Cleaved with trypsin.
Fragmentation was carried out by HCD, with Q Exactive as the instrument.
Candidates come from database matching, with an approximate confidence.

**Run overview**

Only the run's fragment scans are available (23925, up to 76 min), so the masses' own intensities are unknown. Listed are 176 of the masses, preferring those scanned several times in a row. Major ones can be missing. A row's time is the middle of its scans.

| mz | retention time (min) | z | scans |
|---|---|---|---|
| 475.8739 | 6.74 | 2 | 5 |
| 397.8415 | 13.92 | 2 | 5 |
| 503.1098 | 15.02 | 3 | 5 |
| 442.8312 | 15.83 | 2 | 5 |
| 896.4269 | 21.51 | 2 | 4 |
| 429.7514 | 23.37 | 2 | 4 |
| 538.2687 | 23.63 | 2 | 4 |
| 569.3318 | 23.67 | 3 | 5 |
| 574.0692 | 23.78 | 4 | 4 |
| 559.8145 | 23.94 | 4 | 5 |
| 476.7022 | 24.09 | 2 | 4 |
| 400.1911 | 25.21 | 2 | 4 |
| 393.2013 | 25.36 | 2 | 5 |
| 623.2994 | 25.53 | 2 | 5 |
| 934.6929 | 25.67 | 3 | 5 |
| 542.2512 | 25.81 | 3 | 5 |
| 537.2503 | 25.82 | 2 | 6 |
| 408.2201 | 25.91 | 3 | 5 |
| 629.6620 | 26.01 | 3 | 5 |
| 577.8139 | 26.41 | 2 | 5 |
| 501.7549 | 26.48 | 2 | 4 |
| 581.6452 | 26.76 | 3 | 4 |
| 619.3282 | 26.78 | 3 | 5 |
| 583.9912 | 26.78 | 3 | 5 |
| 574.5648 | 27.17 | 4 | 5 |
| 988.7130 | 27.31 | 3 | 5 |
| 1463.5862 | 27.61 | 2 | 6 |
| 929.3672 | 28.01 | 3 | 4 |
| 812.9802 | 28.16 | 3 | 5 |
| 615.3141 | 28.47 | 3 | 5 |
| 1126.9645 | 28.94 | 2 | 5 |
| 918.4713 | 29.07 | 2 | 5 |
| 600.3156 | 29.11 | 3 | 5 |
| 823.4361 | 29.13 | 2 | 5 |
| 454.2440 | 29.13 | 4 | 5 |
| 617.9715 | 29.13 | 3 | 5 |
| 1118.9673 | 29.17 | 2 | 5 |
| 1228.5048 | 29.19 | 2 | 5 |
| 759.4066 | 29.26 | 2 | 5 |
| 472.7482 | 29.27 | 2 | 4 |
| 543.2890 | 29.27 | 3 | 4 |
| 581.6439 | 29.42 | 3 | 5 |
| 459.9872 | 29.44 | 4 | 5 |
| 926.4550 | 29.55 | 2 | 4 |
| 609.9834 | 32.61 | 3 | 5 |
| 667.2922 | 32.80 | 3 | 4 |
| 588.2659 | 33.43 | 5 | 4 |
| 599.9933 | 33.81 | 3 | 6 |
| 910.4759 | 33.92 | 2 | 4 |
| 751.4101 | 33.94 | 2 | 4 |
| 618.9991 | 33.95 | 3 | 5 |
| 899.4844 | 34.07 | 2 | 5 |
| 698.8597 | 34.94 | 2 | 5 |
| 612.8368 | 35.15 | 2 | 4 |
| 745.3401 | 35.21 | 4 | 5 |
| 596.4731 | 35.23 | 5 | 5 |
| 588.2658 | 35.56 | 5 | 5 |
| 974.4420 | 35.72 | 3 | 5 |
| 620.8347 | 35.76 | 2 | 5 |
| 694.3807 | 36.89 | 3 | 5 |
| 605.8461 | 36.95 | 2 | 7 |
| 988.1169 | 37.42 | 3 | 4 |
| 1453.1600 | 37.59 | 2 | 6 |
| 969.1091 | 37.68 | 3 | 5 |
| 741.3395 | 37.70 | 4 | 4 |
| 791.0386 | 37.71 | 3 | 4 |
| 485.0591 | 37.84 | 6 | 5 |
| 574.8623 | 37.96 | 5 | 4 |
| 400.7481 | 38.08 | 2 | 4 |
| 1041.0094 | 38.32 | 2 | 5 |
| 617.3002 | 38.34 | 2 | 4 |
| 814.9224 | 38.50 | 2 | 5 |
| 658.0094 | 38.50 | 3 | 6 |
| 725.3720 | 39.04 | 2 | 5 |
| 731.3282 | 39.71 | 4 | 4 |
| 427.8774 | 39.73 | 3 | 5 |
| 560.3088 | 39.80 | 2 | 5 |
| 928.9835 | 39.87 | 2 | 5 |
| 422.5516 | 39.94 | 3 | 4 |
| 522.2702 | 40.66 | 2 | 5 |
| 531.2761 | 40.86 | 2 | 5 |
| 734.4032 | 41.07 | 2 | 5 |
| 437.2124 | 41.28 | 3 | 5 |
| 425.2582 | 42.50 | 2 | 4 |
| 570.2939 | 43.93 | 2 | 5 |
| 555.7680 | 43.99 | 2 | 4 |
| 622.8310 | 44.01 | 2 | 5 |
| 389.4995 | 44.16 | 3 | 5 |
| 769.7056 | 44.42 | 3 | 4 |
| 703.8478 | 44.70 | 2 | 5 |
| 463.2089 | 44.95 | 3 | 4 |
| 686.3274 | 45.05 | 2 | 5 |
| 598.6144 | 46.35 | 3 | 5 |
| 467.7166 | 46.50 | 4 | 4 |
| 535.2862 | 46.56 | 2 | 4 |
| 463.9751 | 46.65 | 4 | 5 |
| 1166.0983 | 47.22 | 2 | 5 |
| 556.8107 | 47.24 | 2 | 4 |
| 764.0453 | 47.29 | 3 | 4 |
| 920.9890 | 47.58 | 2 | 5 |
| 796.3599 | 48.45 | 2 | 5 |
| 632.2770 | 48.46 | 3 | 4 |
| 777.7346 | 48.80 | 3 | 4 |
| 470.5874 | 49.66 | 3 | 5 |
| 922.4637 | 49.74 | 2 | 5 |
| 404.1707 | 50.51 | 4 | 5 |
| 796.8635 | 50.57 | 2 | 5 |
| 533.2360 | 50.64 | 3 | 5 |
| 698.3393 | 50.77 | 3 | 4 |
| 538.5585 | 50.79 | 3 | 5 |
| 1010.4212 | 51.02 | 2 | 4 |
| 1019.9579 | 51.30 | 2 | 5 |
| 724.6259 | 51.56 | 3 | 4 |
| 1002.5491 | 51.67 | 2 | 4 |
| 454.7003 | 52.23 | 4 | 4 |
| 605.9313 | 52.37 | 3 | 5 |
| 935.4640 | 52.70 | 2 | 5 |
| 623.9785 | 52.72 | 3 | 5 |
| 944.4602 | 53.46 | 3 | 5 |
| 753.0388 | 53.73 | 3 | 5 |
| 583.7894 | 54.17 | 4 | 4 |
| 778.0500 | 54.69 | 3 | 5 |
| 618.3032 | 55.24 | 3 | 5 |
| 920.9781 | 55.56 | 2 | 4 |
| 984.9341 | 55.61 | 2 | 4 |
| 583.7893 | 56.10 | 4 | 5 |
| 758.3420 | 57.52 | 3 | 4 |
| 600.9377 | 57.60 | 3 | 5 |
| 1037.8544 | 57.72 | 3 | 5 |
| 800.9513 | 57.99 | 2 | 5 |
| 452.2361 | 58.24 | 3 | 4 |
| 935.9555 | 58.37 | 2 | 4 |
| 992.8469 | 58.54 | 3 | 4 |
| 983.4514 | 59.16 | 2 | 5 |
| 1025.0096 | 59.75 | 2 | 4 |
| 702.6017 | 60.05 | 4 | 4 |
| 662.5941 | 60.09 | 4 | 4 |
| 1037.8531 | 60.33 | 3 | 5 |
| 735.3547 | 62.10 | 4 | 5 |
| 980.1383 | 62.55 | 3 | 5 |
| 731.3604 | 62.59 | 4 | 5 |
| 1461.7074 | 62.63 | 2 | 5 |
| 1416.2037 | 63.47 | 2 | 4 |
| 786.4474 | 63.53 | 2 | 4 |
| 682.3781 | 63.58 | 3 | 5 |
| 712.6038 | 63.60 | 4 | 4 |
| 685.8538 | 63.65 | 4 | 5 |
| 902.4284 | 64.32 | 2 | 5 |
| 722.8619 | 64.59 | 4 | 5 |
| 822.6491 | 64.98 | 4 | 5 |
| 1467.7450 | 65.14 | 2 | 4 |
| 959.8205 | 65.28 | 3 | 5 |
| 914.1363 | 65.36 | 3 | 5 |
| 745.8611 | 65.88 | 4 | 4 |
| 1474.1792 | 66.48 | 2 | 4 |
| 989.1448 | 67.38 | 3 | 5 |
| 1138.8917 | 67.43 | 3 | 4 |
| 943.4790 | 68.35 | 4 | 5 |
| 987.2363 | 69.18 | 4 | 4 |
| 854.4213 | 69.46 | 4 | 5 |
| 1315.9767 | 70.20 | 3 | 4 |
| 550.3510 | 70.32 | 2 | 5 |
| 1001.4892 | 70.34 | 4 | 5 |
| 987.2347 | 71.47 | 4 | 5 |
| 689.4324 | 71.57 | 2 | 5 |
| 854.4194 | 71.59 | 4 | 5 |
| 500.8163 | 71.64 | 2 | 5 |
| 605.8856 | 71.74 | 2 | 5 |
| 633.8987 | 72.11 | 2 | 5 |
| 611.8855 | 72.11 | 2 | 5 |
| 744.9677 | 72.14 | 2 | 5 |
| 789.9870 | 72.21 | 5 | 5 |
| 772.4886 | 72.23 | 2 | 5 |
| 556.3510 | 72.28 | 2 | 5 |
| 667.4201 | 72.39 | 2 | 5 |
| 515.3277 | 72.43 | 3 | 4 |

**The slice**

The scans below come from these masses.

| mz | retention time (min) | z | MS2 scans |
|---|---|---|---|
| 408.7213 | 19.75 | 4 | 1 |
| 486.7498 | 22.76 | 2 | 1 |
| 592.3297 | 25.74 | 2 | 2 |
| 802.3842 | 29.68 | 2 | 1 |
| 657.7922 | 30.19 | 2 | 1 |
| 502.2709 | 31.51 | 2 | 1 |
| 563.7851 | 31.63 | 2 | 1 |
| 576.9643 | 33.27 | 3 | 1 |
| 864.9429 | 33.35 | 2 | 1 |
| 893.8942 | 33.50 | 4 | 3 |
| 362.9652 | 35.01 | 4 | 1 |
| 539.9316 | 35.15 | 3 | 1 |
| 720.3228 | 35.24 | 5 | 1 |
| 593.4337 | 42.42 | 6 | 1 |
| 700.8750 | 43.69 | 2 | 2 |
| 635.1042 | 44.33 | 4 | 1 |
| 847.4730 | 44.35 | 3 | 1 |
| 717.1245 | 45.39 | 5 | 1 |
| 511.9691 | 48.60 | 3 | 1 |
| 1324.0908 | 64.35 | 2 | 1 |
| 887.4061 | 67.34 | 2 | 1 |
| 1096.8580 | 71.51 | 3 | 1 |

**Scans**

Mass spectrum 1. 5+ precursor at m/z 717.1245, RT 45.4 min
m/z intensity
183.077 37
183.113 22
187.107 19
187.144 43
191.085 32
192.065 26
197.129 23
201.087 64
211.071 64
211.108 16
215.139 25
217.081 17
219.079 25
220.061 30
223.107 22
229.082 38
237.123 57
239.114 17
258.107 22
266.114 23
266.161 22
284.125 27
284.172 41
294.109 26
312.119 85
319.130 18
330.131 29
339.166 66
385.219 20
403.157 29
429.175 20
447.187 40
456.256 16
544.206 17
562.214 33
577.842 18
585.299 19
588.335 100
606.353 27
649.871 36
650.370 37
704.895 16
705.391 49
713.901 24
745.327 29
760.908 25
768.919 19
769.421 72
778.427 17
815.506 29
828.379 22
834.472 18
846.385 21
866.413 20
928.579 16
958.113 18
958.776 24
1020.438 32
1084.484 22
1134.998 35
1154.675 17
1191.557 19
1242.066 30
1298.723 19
Assigned peaks: 201.087 -> a2, 211.071 -> b2-H2O, 229.082 -> b2, 266.161 -> y2-H2O, 284.172 -> y2, 312.119 -> b3-H2O, 330.131 -> b3, 385.219 -> y3, 456.256 -> y4, 562.214 -> b5-H2O, 585.299 -> y5, 745.327 -> y6, 828.379 -> y20+++, 846.385 -> y7, 1020.438 -> y16++, 1084.484 -> y17++, 1134.998 -> y18++, 1191.557 -> y19++, 1242.066 -> y20++
Ranking:
- (+26)-DSTYSMSSTLTLTKDEYERHNSYTC(cam)EATHK, 0.40

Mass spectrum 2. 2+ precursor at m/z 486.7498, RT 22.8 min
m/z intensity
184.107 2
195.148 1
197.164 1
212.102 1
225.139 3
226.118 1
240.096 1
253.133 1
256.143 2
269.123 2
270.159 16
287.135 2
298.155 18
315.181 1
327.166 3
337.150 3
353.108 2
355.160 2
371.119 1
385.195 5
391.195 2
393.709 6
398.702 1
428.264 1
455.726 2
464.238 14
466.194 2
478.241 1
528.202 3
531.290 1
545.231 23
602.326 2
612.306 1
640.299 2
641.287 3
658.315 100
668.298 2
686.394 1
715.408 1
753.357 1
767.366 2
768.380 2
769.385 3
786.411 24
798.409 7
Assigned peaks: 287.135 -> y2-NH3, 298.155 -> b2-NH3, 315.181 -> b2, 355.160 -> int ID(-h2o)GS, 371.119 -> int D(-h2o)GSE, 385.195 -> y7-NH3++, 391.195 -> y3, 393.709 -> y7++, 428.264 -> b3, 528.202 -> y5-NH3, 545.231 -> y5, 640.299 -> y6-H2O, 641.287 -> y6-NH3, 658.315 -> y6, 769.385 -> y7-NH3, 786.411 -> y7
Ranking:
- WKID(-h2o)GSER, 0.85

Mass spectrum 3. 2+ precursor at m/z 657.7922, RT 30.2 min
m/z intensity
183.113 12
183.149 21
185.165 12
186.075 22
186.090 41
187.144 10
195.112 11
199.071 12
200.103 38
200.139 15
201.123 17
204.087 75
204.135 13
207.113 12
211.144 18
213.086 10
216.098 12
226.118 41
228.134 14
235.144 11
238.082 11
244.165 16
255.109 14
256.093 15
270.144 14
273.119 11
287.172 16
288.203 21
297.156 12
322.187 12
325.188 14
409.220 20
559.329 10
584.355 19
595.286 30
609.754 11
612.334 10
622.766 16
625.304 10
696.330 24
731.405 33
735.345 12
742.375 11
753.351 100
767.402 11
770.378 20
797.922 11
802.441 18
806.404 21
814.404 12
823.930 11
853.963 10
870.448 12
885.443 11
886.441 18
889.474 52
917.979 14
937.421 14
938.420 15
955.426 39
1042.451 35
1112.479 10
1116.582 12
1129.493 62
Assigned peaks: 186.090 -> b2, 216.098 -> int GTG, 255.109 -> b3-H2O, 256.093 -> b3-NH3, 273.119 -> b3, 322.187 -> y2, 409.220 -> y3, 595.286 -> y5, 696.330 -> y6, 735.345 -> y7-H2O, 753.351 -> y7, 937.421 -> y8-H2O, 938.420 -> y8-H2O iso1, 955.426 -> y8, 1042.451 -> y9, 1112.479 -> y10-NH3, 1129.493 -> y10
Ranking:
- GQSSW(ox)GTGESFR, 0.90

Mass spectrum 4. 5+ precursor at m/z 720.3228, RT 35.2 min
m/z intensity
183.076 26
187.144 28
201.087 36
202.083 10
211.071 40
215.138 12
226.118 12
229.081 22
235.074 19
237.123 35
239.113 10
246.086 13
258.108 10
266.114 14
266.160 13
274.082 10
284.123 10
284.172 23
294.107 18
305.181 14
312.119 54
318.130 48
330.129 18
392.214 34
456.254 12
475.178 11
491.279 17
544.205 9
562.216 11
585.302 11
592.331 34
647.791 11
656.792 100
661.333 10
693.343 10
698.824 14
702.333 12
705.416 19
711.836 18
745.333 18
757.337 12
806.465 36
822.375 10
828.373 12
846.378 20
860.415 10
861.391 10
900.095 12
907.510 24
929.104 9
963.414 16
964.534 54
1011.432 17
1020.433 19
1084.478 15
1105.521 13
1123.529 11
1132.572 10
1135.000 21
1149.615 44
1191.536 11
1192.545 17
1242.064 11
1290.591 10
Assigned peaks: 201.087 -> a2, 211.071 -> b2-H2O, 229.081 -> b2, 266.160 -> y2-H2O, 284.172 -> y2, 312.119 -> b3-H2O, 330.129 -> b3, 456.254 -> y4, 475.178 -> b4-H2O, 562.216 -> b5-H2O, 585.302 -> y5, 745.333 -> y6, 828.373 -> y20+++, 846.378 -> y7, 1011.432 -> y16-H2O++, 1020.433 -> y16++, 1084.478 -> y17++, 1135.000 -> y18++, 1191.536 -> y19++, 1242.064 -> y20++
Ranking:
- (+26)-DSTYSM(ox)SSTLTLTKDEYERHNSYTC(cam)EATHK, 0.40

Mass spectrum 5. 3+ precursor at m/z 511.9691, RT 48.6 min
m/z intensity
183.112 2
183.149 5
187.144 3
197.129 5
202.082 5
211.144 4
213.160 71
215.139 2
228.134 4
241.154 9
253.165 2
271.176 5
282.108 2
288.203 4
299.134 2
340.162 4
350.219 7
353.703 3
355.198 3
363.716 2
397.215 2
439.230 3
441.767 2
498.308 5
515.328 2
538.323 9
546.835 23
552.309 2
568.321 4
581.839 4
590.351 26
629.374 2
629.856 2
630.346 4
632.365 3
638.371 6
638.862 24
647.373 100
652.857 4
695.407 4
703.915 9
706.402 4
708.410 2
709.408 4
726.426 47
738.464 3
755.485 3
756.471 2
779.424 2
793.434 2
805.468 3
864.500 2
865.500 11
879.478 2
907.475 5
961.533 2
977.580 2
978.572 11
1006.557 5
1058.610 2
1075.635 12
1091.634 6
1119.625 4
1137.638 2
Assigned peaks: 183.149 -> int PL-CO, 202.082 -> int NS, 211.144 -> int PL, 213.160 -> a2, 228.134 -> int IN, 241.154 -> b2, 271.176 -> y2-NH3, 288.203 -> y2, 299.134 -> int NSP, 340.162 -> int PNQ, 355.198 -> b3, 363.716 -> y6++, 439.230 -> int PNQV, 441.767 -> y7++, 498.308 -> y8++, 515.328 -> y4, 538.323 -> y9-NH3++, 546.835 -> y9++, 581.839 -> y10-NH3++, 590.351 -> y10++, 629.374 -> y5, 638.371 -> y11-H2O++, 638.862 -> y11-NH3++, 647.373 -> y11++, 695.407 -> y12-NH3++, 703.915 -> y12++, 706.402 -> int PLRPNQ, 726.426 -> y6, 865.500 -> y7-NH3, 1075.635 -> y9-NH3
Ranking:
- (+26)-TINSPLRPNQVIR, 0.85

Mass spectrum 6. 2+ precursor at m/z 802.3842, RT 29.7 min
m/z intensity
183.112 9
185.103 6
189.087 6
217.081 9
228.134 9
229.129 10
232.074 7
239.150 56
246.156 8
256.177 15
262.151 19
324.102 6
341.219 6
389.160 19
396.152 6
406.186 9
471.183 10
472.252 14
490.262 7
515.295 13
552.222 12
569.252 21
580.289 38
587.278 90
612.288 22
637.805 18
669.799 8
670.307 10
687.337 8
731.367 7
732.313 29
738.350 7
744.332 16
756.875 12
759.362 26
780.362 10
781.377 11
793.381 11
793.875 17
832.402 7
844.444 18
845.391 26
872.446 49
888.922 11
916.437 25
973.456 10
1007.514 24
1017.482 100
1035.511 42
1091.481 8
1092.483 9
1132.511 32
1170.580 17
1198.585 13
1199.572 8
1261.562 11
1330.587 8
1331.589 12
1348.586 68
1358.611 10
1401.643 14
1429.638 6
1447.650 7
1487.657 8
Assigned peaks: 189.087 -> int SE-CO, 217.081 -> int SE, 229.129 -> y2-NH3, 232.074 -> int C(cam)A, 239.150 -> b2-NH3, 246.156 -> y2, 256.177 -> b2, 324.102 -> int YC(cam), 389.160 -> y3-NH3, 406.186 -> y3, 472.252 -> b4, 552.222 -> y4-NH3, 569.252 -> y4, 587.278 -> b5, 731.367 -> a7, 732.313 -> y5, 744.332 -> y12-NH3++, 759.362 -> b7, 793.381 -> parent-H2O++, 793.875 -> parent-NH3++, 845.391 -> y6, 872.446 -> b8, 916.437 -> y7, 1007.514 -> a9, 1017.482 -> y8, 1035.511 -> b9, 1132.511 -> y9, 1170.580 -> a10, 1198.585 -> b10, 1261.562 -> y10, 1348.586 -> y11, 1358.611 -> b11, 1401.643 -> a12, 1429.638 -> b12, 1487.657 -> y12-NH3
Ranking:
- VRSEDTALYYC(cam)AR, 0.99

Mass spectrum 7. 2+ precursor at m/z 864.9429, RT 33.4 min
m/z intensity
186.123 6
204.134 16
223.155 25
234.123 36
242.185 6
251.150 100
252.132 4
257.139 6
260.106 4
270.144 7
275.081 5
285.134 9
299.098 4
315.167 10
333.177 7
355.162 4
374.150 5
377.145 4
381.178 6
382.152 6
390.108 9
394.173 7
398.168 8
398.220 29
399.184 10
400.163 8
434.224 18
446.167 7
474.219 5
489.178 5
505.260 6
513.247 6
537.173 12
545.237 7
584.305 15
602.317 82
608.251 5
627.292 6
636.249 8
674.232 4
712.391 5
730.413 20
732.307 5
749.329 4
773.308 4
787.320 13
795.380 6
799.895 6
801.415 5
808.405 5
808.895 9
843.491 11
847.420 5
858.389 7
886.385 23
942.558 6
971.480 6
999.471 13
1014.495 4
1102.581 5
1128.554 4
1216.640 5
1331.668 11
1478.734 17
Assigned peaks: 186.123 -> y2-H2O, 204.134 -> y2, 223.155 -> a2, 242.185 -> int LK, 251.150 -> b2, 257.139 -> int HF-CO, 260.106 -> int C(cam)V, 270.144 -> int PAT, 275.081 -> int NC(cam), 285.134 -> int HF, 315.167 -> y3-H2O, 333.177 -> y3, 374.150 -> int NC(cam)V, 377.145 -> int FDN, 390.108 -> int DNC(cam), 398.220 -> b3, 400.163 -> int HFD, 434.224 -> y4, 489.178 -> int DNC(cam)V, 505.260 -> y5, 513.247 -> b4, 537.173 -> int FDNC(cam), 584.305 -> y6-H2O, 602.317 -> y6, 627.292 -> b5, 712.391 -> y7-H2O, 730.413 -> y7, 787.320 -> b6, 799.895 -> y14-NH3++, 808.405 -> y14++, 843.491 -> y8, 858.389 -> a7, 886.385 -> b7, 942.558 -> y9, 971.480 -> a8, 999.471 -> b8, 1102.581 -> y10, 1216.640 -> y11, 1331.668 -> y12, 1478.734 -> y13
Ranking:
- LHFDNC(cam)VLKPATEGK, 0.99

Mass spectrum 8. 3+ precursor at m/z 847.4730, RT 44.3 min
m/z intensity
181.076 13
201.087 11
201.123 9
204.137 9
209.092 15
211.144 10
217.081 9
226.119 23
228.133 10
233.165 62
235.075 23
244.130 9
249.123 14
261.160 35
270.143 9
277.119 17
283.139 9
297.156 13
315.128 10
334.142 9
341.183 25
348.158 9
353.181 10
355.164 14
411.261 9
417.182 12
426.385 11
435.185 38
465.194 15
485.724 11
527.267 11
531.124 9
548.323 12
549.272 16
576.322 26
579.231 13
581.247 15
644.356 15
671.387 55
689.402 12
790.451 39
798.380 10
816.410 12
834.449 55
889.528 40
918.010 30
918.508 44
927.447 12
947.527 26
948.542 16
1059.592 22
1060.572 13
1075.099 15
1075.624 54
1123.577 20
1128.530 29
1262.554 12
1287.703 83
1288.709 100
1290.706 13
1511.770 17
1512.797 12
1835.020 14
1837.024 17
Assigned peaks: 233.165 -> a2, 261.160 -> b2, 283.139 -> int PGQ, 315.128 -> int EAN, 341.183 -> int PDK, 348.158 -> int FEA, 411.261 -> int PLLS, 644.356 -> y11++, 671.387 -> y6, 834.449 -> y7, 918.010 -> y16++, 918.508 -> y16++ iso1, 947.527 -> y8, 1075.624 -> y9, 1287.703 -> y11, 1288.709 -> y11 iso1, 1835.020 -> y16
Ranking:
- IFEANKPLLSHPDKIYPGQTLR as its M+3 isotope, 0.75
- IFEAN(deam)KPLLSHPDKIYPGQTLR as its M+2 isotope, 0.15

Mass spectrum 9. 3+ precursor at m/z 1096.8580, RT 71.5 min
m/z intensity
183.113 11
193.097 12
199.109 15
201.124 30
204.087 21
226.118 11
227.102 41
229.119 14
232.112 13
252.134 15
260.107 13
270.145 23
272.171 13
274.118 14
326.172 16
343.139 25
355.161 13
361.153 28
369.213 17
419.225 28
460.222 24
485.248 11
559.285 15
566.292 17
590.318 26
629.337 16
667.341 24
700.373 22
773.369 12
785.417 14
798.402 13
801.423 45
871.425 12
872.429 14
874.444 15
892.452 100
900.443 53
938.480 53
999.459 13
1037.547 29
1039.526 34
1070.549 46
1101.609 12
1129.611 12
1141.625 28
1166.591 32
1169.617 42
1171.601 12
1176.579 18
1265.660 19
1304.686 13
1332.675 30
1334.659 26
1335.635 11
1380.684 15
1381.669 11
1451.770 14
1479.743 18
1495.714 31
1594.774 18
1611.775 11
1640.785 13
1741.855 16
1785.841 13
Assigned peaks: 201.124 -> a2, 229.119 -> b2, 272.171 -> y2, 326.172 -> int PEV, 629.337 -> y5, 700.373 -> y6, 801.423 -> y7, 871.425 -> y15++, 938.480 -> y8, 999.459 -> b9, 1037.547 -> y9, 1166.591 -> y10, 1265.660 -> y11, 1380.684 -> y12, 1495.714 -> y13, 1594.774 -> y14, 1741.855 -> y15
Ranking:
- DISKDDPEVQFSWFVDDVEVHTAQTQPR, 0.99

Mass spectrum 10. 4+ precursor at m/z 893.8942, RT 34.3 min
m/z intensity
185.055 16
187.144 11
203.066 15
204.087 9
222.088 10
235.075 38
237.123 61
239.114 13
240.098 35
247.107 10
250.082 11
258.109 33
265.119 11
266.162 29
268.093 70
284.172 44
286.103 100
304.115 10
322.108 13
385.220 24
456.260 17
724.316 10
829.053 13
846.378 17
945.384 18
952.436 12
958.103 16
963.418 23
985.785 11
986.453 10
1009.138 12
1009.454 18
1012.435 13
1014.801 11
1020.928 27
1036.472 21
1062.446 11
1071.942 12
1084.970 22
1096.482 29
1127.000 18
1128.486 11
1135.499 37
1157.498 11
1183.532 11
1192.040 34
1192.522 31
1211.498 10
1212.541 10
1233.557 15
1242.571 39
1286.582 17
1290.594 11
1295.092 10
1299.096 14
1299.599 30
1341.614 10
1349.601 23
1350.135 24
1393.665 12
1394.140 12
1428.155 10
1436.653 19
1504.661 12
Assigned peaks: 185.055 -> b2-H2O, 203.066 -> b2, 235.075 -> int SM(ox), 237.123 -> int TY-CO, 239.114 -> int TH, 247.107 -> int TY-H2O, 265.119 -> int TY, 266.162 -> y2-H2O, 284.172 -> y2, 286.103 -> b3-H2O, 304.115 -> b3, 322.108 -> int SM(ox)S, 385.220 -> y3, 456.260 -> y4, 846.378 -> y7, 958.103 -> y24+++, 963.418 -> y15++, 1009.454 -> y8, 1020.928 -> y16++, 1084.970 -> y17++, 1096.482 -> y9, 1127.000 -> y18-NH3++, 1135.499 -> y18++, 1183.532 -> y19-NH3++, 1192.040 -> y19++, 1211.498 -> y10, 1233.557 -> y20-H2O++, 1242.571 -> y20++, 1290.594 -> y21-NH3++, 1299.096 -> y21++, 1299.599 -> y21++ iso1, 1349.601 -> y22++, 1428.155 -> y24-NH3++, 1436.653 -> y24++, 1504.661 -> y12
Ranking:
- DSTYSM(ox)SSTLTLTKDEYERHN(deam)SYTC(cam)EATHK, 0.95

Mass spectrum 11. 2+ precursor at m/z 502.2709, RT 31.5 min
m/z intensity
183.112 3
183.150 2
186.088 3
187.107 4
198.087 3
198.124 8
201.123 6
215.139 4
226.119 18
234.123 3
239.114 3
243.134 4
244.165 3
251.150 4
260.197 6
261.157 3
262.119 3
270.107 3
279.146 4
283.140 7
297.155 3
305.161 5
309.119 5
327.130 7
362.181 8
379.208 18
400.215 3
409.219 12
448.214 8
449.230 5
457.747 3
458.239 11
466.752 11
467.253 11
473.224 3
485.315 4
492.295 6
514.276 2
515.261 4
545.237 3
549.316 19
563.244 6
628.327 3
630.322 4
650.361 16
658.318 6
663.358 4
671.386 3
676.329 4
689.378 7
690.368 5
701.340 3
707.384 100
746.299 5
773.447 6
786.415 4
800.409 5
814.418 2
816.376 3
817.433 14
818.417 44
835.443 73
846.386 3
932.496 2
Assigned peaks: 186.088 -> int QG, 198.124 -> int PQ-CO, 226.119 -> int PQ, 279.146 -> b3-H2O, 283.140 -> int PQG, 297.155 -> b3, 305.161 -> y2-NH3, 362.181 -> y3-NH3, 379.208 -> y3, 409.219 -> y8-H2O++, 457.747 -> y9-H2O++, 458.239 -> y9-NH3++, 466.752 -> y9++, 467.253 -> y9++ iso1, 492.295 -> y4, 549.316 -> y5, 650.361 -> y6, 689.378 -> y7-H2O, 707.384 -> y7, 817.433 -> y8-H2O, 818.417 -> y8-NH3, 835.443 -> y8, 932.496 -> y9
Ranking:
- APQGTGLGFR, 0.99

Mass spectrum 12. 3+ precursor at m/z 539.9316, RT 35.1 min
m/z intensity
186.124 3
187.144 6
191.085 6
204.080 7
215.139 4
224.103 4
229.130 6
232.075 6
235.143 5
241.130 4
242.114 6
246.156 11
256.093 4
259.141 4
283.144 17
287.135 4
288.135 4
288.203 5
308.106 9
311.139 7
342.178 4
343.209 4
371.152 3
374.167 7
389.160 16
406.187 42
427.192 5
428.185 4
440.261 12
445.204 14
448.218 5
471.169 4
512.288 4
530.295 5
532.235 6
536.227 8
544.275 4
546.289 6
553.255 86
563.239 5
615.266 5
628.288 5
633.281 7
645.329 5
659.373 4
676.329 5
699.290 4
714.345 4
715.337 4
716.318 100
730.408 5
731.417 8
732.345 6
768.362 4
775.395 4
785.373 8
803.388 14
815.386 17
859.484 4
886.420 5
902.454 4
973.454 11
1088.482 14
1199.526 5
Assigned peaks: 204.080 -> int C(cam)A-CO, 229.130 -> y2-NH3, 232.075 -> int C(cam)A, 246.156 -> y2, 283.144 -> int YF-CO, 308.106 -> int FC(cam), 311.139 -> int YF, 389.160 -> y3-NH3, 406.187 -> y3, 471.169 -> int YFC(cam), 536.227 -> y4-NH3, 553.255 -> y4, 699.290 -> y5-NH3, 716.318 -> y5, 732.345 -> b7, 785.373 -> b8-H2O, 815.386 -> y6, 886.420 -> y7, 902.454 -> b9, 973.454 -> y8, 1088.482 -> y9, 1199.526 -> y10-H2O
Ranking:
- SLISEDSAVYFC(cam)AR, 0.90

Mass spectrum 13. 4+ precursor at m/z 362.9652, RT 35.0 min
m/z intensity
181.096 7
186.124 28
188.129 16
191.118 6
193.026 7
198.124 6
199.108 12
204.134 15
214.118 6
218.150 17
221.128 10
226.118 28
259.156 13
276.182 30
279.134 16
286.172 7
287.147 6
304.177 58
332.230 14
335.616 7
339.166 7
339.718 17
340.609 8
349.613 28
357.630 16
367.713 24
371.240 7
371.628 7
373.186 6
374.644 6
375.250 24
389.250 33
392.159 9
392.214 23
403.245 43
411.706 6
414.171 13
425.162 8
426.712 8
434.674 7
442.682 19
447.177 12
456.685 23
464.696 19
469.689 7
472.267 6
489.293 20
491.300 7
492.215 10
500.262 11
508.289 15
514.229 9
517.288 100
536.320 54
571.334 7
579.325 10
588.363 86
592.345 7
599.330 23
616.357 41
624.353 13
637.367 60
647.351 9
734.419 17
Assigned peaks: 181.096 -> int PT-H2O, 186.124 -> y1-H2O, 199.108 -> int PT, 204.134 -> y1, 214.118 -> int VN, 276.182 -> a2, 287.147 -> b2-NH3, 304.177 -> b2, 332.230 -> y2, 367.713 -> y6++, 371.240 -> y3-H2O, 375.250 -> a3, 389.250 -> y3, 403.245 -> b3, 489.293 -> a4, 500.262 -> b4-NH3, 517.288 -> b4, 536.320 -> y4, 588.363 -> a5, 599.330 -> b5-NH3, 616.357 -> b5, 637.367 -> y5, 734.419 -> y6
Ranking:
- RFVNVVPTFGKK(cam), 0.65
- RFVNVVPTFGK(cam)K, 0.10

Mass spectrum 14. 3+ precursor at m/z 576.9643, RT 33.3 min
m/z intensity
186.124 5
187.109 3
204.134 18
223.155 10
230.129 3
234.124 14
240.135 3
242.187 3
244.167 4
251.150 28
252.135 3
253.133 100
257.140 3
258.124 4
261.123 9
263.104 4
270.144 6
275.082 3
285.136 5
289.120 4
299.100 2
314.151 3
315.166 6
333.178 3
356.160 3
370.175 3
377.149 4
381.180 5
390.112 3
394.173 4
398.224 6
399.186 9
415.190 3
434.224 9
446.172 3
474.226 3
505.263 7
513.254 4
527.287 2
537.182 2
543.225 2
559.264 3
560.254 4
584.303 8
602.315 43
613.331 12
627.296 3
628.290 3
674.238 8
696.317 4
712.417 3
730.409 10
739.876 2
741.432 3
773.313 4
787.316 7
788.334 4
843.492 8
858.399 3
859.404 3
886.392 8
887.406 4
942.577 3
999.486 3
Same neutral mass as scan 7, at another charge and at about the same time. Shared peaks include scan 7's y2, y3, y4, y5, y6, y7, y8 and y9.
Assigned peaks: 186.124 -> y2-H2O, 187.109 -> y2-NH3, 204.134 -> y2, 223.155 -> a2, 242.187 -> int LK, 251.150 -> b2, 252.135 -> int PAT-H2O, 253.133 -> y5++, 257.140 -> int HF-CO, 263.104 -> int FD, 270.144 -> int PAT, 275.082 -> int NC(cam), 285.136 -> int HF, 314.151 -> b5++, 315.166 -> y3-H2O, 333.178 -> y3, 377.149 -> int FDN, 390.112 -> int DNC(cam), 398.224 -> b3, 399.186 -> int PATE, 434.224 -> y4, 505.263 -> y5, 513.254 -> b4, 537.182 -> int FDNC(cam), 584.303 -> y6-H2O, 602.315 -> y6, 627.296 -> b5, 730.409 -> y7, 739.876 -> y13++, 787.316 -> b6, 843.492 -> y8, 858.399 -> a7, 859.404 -> a7 iso1, 886.392 -> b7, 942.577 -> y9, 999.486 -> b8
Ranking:
- LHFDNC(cam)VLKPATEGK, 0.99

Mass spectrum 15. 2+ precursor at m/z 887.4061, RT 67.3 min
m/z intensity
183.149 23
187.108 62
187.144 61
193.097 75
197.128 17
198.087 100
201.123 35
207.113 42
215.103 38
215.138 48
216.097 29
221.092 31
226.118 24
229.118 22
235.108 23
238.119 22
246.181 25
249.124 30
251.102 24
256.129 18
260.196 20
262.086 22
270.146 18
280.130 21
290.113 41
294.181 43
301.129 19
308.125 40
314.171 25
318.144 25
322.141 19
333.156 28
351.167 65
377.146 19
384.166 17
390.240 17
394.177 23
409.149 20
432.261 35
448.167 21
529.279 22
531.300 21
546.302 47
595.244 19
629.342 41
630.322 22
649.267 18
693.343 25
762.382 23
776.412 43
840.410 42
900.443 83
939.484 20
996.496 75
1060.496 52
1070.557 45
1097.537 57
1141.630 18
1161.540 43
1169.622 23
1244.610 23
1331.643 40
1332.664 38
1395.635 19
Assigned peaks: 198.087 -> b3-H2O, 216.097 -> b3, 246.181 -> y2, 290.113 -> int SGY-H2O, 308.125 -> int SGY, 322.141 -> int TGY, 432.261 -> y3, 529.279 -> y4-NH3, 546.302 -> y4, 595.244 -> b6-H2O, 840.410 -> y6, 1060.496 -> y8, 1161.540 -> y9, 1395.635 -> y11
Ranking:
- ASGYSFTGYYMNWVK, 0.75
- ASGYSFTGYFM(ox)NWVK, 0.10

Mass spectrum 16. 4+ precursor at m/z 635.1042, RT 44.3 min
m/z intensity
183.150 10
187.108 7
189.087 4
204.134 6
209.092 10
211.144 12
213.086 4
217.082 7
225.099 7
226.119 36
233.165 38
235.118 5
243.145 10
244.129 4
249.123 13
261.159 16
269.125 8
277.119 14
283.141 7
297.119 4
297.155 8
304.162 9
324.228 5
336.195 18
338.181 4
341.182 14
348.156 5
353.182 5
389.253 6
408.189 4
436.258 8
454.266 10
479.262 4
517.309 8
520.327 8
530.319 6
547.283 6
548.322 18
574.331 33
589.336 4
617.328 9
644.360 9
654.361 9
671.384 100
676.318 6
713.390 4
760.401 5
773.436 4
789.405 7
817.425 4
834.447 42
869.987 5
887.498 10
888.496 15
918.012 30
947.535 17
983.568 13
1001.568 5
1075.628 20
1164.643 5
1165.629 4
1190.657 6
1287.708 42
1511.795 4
Assigned peaks: 183.150 -> int PL-CO, 211.144 -> int PL, 213.086 -> int PD, 225.099 -> int SH, 233.165 -> a2, 235.118 -> int HP, 243.145 -> int NK, 244.129 -> int DK, 249.123 -> int FE-CO, 261.159 -> b2, 277.119 -> int FE, 283.141 -> int PGQ, 324.228 -> int PLL, 336.195 -> y6++, 338.181 -> int LSH, 341.182 -> int PDK, 348.156 -> int FEA, 389.253 -> y3, 454.266 -> int PDKI, 517.309 -> y4, 548.322 -> int PLLSH, 574.331 -> y5, 617.328 -> b11-NH3++, 644.360 -> y11++, 654.361 -> y6-NH3, 671.384 -> y6, 817.425 -> y7-NH3, 834.447 -> y7, 918.012 -> y16++, 947.535 -> y8, 1075.628 -> y9, 1190.657 -> y10, 1287.708 -> y11, 1511.795 -> y13
Ranking:
- IFEANKPLLSHPDKIYPGQTLR, 0.99

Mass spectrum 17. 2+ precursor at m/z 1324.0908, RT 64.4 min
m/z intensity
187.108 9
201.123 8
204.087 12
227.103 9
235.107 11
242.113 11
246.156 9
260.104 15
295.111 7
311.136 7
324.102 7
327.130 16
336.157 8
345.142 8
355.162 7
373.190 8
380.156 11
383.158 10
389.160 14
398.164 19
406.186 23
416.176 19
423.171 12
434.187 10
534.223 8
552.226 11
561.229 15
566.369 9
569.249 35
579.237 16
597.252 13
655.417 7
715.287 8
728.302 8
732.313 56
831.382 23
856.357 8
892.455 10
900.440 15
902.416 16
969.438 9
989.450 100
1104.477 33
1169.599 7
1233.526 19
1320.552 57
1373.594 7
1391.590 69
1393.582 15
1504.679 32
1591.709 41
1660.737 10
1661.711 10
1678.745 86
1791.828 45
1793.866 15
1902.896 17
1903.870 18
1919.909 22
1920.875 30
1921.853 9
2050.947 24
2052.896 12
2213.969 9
Assigned peaks: 201.123 -> int LS, 235.107 -> int AY, 246.156 -> y2, 260.104 -> int MQ, 295.111 -> int YM, 324.102 -> int YC(cam), 336.157 -> int TAY, 345.142 -> b4-H2O, 373.190 -> int MQL, 389.160 -> y3-NH3, 406.186 -> y3, 416.176 -> b5-H2O, 423.171 -> int YMQ, 434.187 -> b5, 552.226 -> y4-NH3, 569.249 -> y4, 579.237 -> b6-H2O, 597.252 -> b6, 715.287 -> y5-NH3, 728.302 -> b7, 732.313 -> y5, 831.382 -> y6, 856.357 -> b8, 902.416 -> y7, 969.438 -> b9, 989.450 -> y8, 1104.477 -> y9, 1233.526 -> y10, 1320.552 -> y11, 1373.594 -> y12-H2O, 1391.590 -> y12, 1504.679 -> y13, 1591.709 -> y14, 1660.737 -> y15-H2O, 1661.711 -> y15-NH3, 1678.745 -> y15, 1791.828 -> y16, 1919.909 -> y17, 2050.947 -> y18, 2213.969 -> y19
Ranking:
- SSSTAYMQLSSLASEDSAVYYC(cam)AR, 0.99

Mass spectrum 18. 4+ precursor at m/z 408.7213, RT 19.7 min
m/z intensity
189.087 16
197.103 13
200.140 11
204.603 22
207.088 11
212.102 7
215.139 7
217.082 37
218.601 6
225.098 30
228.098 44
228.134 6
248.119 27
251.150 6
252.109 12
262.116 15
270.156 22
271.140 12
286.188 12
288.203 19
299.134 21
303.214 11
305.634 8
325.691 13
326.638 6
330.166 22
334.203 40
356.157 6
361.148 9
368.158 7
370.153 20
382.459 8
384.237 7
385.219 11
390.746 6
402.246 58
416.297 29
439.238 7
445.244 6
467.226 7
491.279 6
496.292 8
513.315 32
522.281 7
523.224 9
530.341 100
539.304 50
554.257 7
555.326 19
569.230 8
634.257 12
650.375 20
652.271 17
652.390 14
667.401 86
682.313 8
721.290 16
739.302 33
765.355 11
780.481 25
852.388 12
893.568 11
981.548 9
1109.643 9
Assigned peaks: 189.087 -> int SE-CO, 197.103 -> int SH-CO, 200.140 -> y3-NH3++, 207.088 -> int SH-H2O, 217.082 -> int SE, 225.098 -> int SH, 228.098 -> b3, 228.134 -> int NL, 251.150 -> int IH, 252.109 -> int HN, 262.116 -> b6++, 271.140 -> a4, 286.188 -> y2-NH3, 299.134 -> b4, 303.214 -> y2, 305.634 -> b7++, 325.691 -> y5-NH3++, 330.166 -> int SEL, 334.203 -> y5++, 361.148 -> b8-H2O++, 368.158 -> b5-H2O, 370.153 -> b8++, 384.237 -> int NLR, 390.746 -> y6++, 416.297 -> y3, 445.244 -> y11+++, 467.226 -> int HSEL, 513.315 -> y4-NH3, 523.224 -> b6, 530.341 -> y4, 555.326 -> y9++, 650.375 -> y5-NH3, 667.401 -> y5, 721.290 -> b8-H2O, 739.302 -> b8, 780.481 -> y6, 852.388 -> b9, 893.568 -> y7, 1109.643 -> y9
Ranking:
- (+26)-SGGASHSELIHNLRK, 0.85

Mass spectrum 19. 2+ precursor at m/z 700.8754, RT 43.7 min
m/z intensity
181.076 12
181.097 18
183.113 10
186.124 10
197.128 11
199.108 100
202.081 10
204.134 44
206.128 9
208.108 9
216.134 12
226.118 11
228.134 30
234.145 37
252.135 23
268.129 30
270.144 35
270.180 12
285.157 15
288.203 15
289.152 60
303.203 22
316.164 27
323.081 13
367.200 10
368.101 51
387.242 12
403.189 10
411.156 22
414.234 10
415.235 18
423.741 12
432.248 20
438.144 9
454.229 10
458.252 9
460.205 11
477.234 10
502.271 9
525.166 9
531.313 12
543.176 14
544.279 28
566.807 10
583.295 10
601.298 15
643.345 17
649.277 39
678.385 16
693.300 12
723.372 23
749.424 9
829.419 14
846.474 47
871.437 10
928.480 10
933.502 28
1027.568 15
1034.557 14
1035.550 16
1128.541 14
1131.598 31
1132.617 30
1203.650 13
Assigned peaks: 181.097 -> b2-H2O, 186.124 -> y2-H2O, 199.108 -> b2, 204.134 -> y2, 252.135 -> b3-H2O, 270.144 -> b3, 303.203 -> y3, 316.164 -> int PAF, 367.200 -> b4, 414.234 -> y4-H2O, 415.235 -> int PAFV, 423.741 -> y8++, 432.248 -> y4, 454.229 -> int PAPTS, 458.252 -> y9-H2O++, 531.313 -> y5, 544.279 -> int PAFVE, 601.298 -> int PTSPAF, 643.345 -> int PAFVEV, 678.385 -> y6, 723.372 -> b8, 749.424 -> y7, 846.474 -> y8, 933.502 -> y9, 1034.557 -> y10, 1131.598 -> y11
Ranking:
- TPAPTSPAFVEVGK, 0.99

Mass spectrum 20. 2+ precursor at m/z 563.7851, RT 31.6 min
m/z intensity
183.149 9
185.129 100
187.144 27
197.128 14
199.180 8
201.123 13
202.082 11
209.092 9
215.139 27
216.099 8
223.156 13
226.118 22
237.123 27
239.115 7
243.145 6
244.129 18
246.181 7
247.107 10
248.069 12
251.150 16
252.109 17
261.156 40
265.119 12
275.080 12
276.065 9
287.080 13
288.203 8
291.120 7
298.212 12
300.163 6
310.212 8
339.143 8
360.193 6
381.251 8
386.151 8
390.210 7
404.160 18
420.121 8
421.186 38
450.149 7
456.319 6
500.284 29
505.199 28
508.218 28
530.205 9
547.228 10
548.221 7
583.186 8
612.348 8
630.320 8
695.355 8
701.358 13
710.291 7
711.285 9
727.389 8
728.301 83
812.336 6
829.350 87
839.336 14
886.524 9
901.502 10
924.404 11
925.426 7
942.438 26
Assigned peaks: 185.129 -> b2, 187.144 -> int LT-CO, 197.128 -> int LT-H2O, 215.139 -> int LT, 237.123 -> int TY-CO, 243.145 -> y2-H2O, 244.129 -> y2-NH3, 247.107 -> int TY-H2O, 248.069 -> int SC(cam), 261.156 -> y2, 265.119 -> int TY, 275.080 -> int C(cam)N, 298.212 -> b3, 381.251 -> b4-H2O, 404.160 -> y3-NH3, 421.186 -> y3, 508.218 -> y4, 547.228 -> y5-H2O, 710.291 -> y6-H2O, 728.301 -> y6, 829.350 -> y7, 942.438 -> y8
Ranking:
- ALLTYGSC(cam)NK, 0.99

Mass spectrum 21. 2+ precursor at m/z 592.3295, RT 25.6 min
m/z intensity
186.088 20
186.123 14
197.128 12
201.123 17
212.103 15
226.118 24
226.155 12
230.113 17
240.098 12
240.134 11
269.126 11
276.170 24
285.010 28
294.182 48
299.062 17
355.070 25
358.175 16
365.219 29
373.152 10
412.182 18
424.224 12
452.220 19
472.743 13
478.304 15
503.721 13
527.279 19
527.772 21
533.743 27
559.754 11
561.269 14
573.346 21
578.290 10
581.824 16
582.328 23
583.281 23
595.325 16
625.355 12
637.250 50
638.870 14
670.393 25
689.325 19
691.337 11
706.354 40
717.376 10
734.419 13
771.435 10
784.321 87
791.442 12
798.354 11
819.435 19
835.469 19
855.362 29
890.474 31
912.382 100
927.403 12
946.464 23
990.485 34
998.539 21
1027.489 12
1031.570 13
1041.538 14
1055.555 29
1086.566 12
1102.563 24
Assigned peaks: 186.123 -> b2, 276.170 -> y2-H2O, 294.182 -> y2, 358.175 -> int TQQ, 365.219 -> y3, 478.304 -> y4, 561.269 -> b5-NH3, 578.290 -> b5, 689.325 -> b6-NH3, 706.354 -> b6, 734.419 -> y6, 791.442 -> a7, 819.435 -> b7, 835.469 -> y7, 890.474 -> b8, 998.539 -> y8, 1055.555 -> y9
Ranking:
- KGYTQQLAFK, 0.99

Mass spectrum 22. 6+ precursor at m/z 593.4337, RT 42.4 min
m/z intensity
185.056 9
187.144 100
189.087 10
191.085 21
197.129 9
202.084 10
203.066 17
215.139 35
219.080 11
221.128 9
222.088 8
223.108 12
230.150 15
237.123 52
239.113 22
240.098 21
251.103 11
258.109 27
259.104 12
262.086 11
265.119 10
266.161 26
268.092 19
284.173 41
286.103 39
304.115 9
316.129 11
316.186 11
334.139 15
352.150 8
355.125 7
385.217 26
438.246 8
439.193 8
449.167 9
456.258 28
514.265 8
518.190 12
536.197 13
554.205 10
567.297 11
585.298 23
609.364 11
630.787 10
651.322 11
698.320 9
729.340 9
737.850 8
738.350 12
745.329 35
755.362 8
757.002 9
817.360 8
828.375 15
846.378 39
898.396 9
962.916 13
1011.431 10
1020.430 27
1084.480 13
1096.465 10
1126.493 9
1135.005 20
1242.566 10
Against scan 10, the neutral mass is about 16.99 Da lighter. Shared peaks include that scan's b2, b3, y2, y3, y4, y7 and y9.
Assigned peaks: 185.056 -> b2-H2O, 187.144 -> int TL-CO, 189.087 -> int ST, 191.085 -> int SM-CO, 197.129 -> int TL-H2O, 202.084 -> int NS, 203.066 -> b2, 215.139 -> int TL, 219.080 -> int SM, 223.108 -> int YS-CO, 230.150 -> int TK, 237.123 -> int TY-CO, 239.113 -> int TH, 251.103 -> int YS, 262.086 -> int TC(cam), 265.119 -> int TY, 266.161 -> y2-H2O, 284.173 -> y2, 286.103 -> b3-H2O, 304.115 -> b3, 316.186 -> int TLT, 334.139 -> int STY-H2O, 352.150 -> int STY, 385.217 -> y3, 438.246 -> y4-H2O, 439.193 -> int EATH, 449.167 -> b4-H2O, 456.258 -> y4, 536.197 -> b5-H2O, 554.205 -> b5, 567.297 -> y5-H2O, 585.298 -> y5, 745.329 -> y6, 757.002 -> y18+++, 828.375 -> y20+++, 846.378 -> y7, 898.396 -> y14++, 962.916 -> y15++, 1011.431 -> y16-H2O++, 1020.430 -> y16++, 1084.480 -> y17++, 1096.465 -> y9, 1126.493 -> y18-NH3++, 1135.005 -> y18++
Ranking:
- DSTYSMSSTLTLTKDEYERHNSYTC(cam)EATHK, 0.99

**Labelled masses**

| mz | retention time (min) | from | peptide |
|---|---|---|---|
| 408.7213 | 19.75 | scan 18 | (+26)-SGGASHSELIHNLRK |
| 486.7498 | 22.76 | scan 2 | WKID(-h2o)GSER |
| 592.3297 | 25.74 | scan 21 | KGYTQQLAFK |
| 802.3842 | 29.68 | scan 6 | VRSEDTALYYC(cam)AR |
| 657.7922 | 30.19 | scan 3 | GQSSW(ox)GTGESFR |
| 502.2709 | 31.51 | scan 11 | APQGTGLGFR |
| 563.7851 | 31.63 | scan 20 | ALLTYGSC(cam)NK |
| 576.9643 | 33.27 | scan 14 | LHFDNC(cam)VLKPATEGK |
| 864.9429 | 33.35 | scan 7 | LHFDNC(cam)VLKPATEGK |
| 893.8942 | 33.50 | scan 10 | DSTYSM(ox)SSTLTLTKDEYERHN(deam)SYTC(cam)EATHK |
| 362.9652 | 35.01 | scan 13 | RFVNVVPTFGKK(cam) (uncertain) |
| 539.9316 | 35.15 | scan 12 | SLISEDSAVYFC(cam)AR |
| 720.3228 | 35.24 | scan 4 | (+26)-DSTYSM(ox)SSTLTLTKDEYERHNSYTC(cam)EATHK (only a guess) |
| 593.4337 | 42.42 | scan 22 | DSTYSMSSTLTLTKDEYERHNSYTC(cam)EATHK |
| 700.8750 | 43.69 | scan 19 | TPAPTSPAFVEVGK |
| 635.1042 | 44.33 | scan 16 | IFEANKPLLSHPDKIYPGQTLR |
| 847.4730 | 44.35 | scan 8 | IFEANKPLLSHPDKIYPGQTLR as its M+3 isotope (uncertain) |
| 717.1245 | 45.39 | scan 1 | (+26)-DSTYSMSSTLTLTKDEYERHNSYTC(cam)EATHK (only a guess) |
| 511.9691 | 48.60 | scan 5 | (+26)-TINSPLRPNQVIR |
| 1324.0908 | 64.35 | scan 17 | SSSTAYMQLSSLASEDSAVYYC(cam)AR |
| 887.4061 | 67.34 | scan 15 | ASGYSFTGYYMNWVK (uncertain) |
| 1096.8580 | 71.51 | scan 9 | DISKDDPEVQFSWFVDDVEVHTAQTQPR |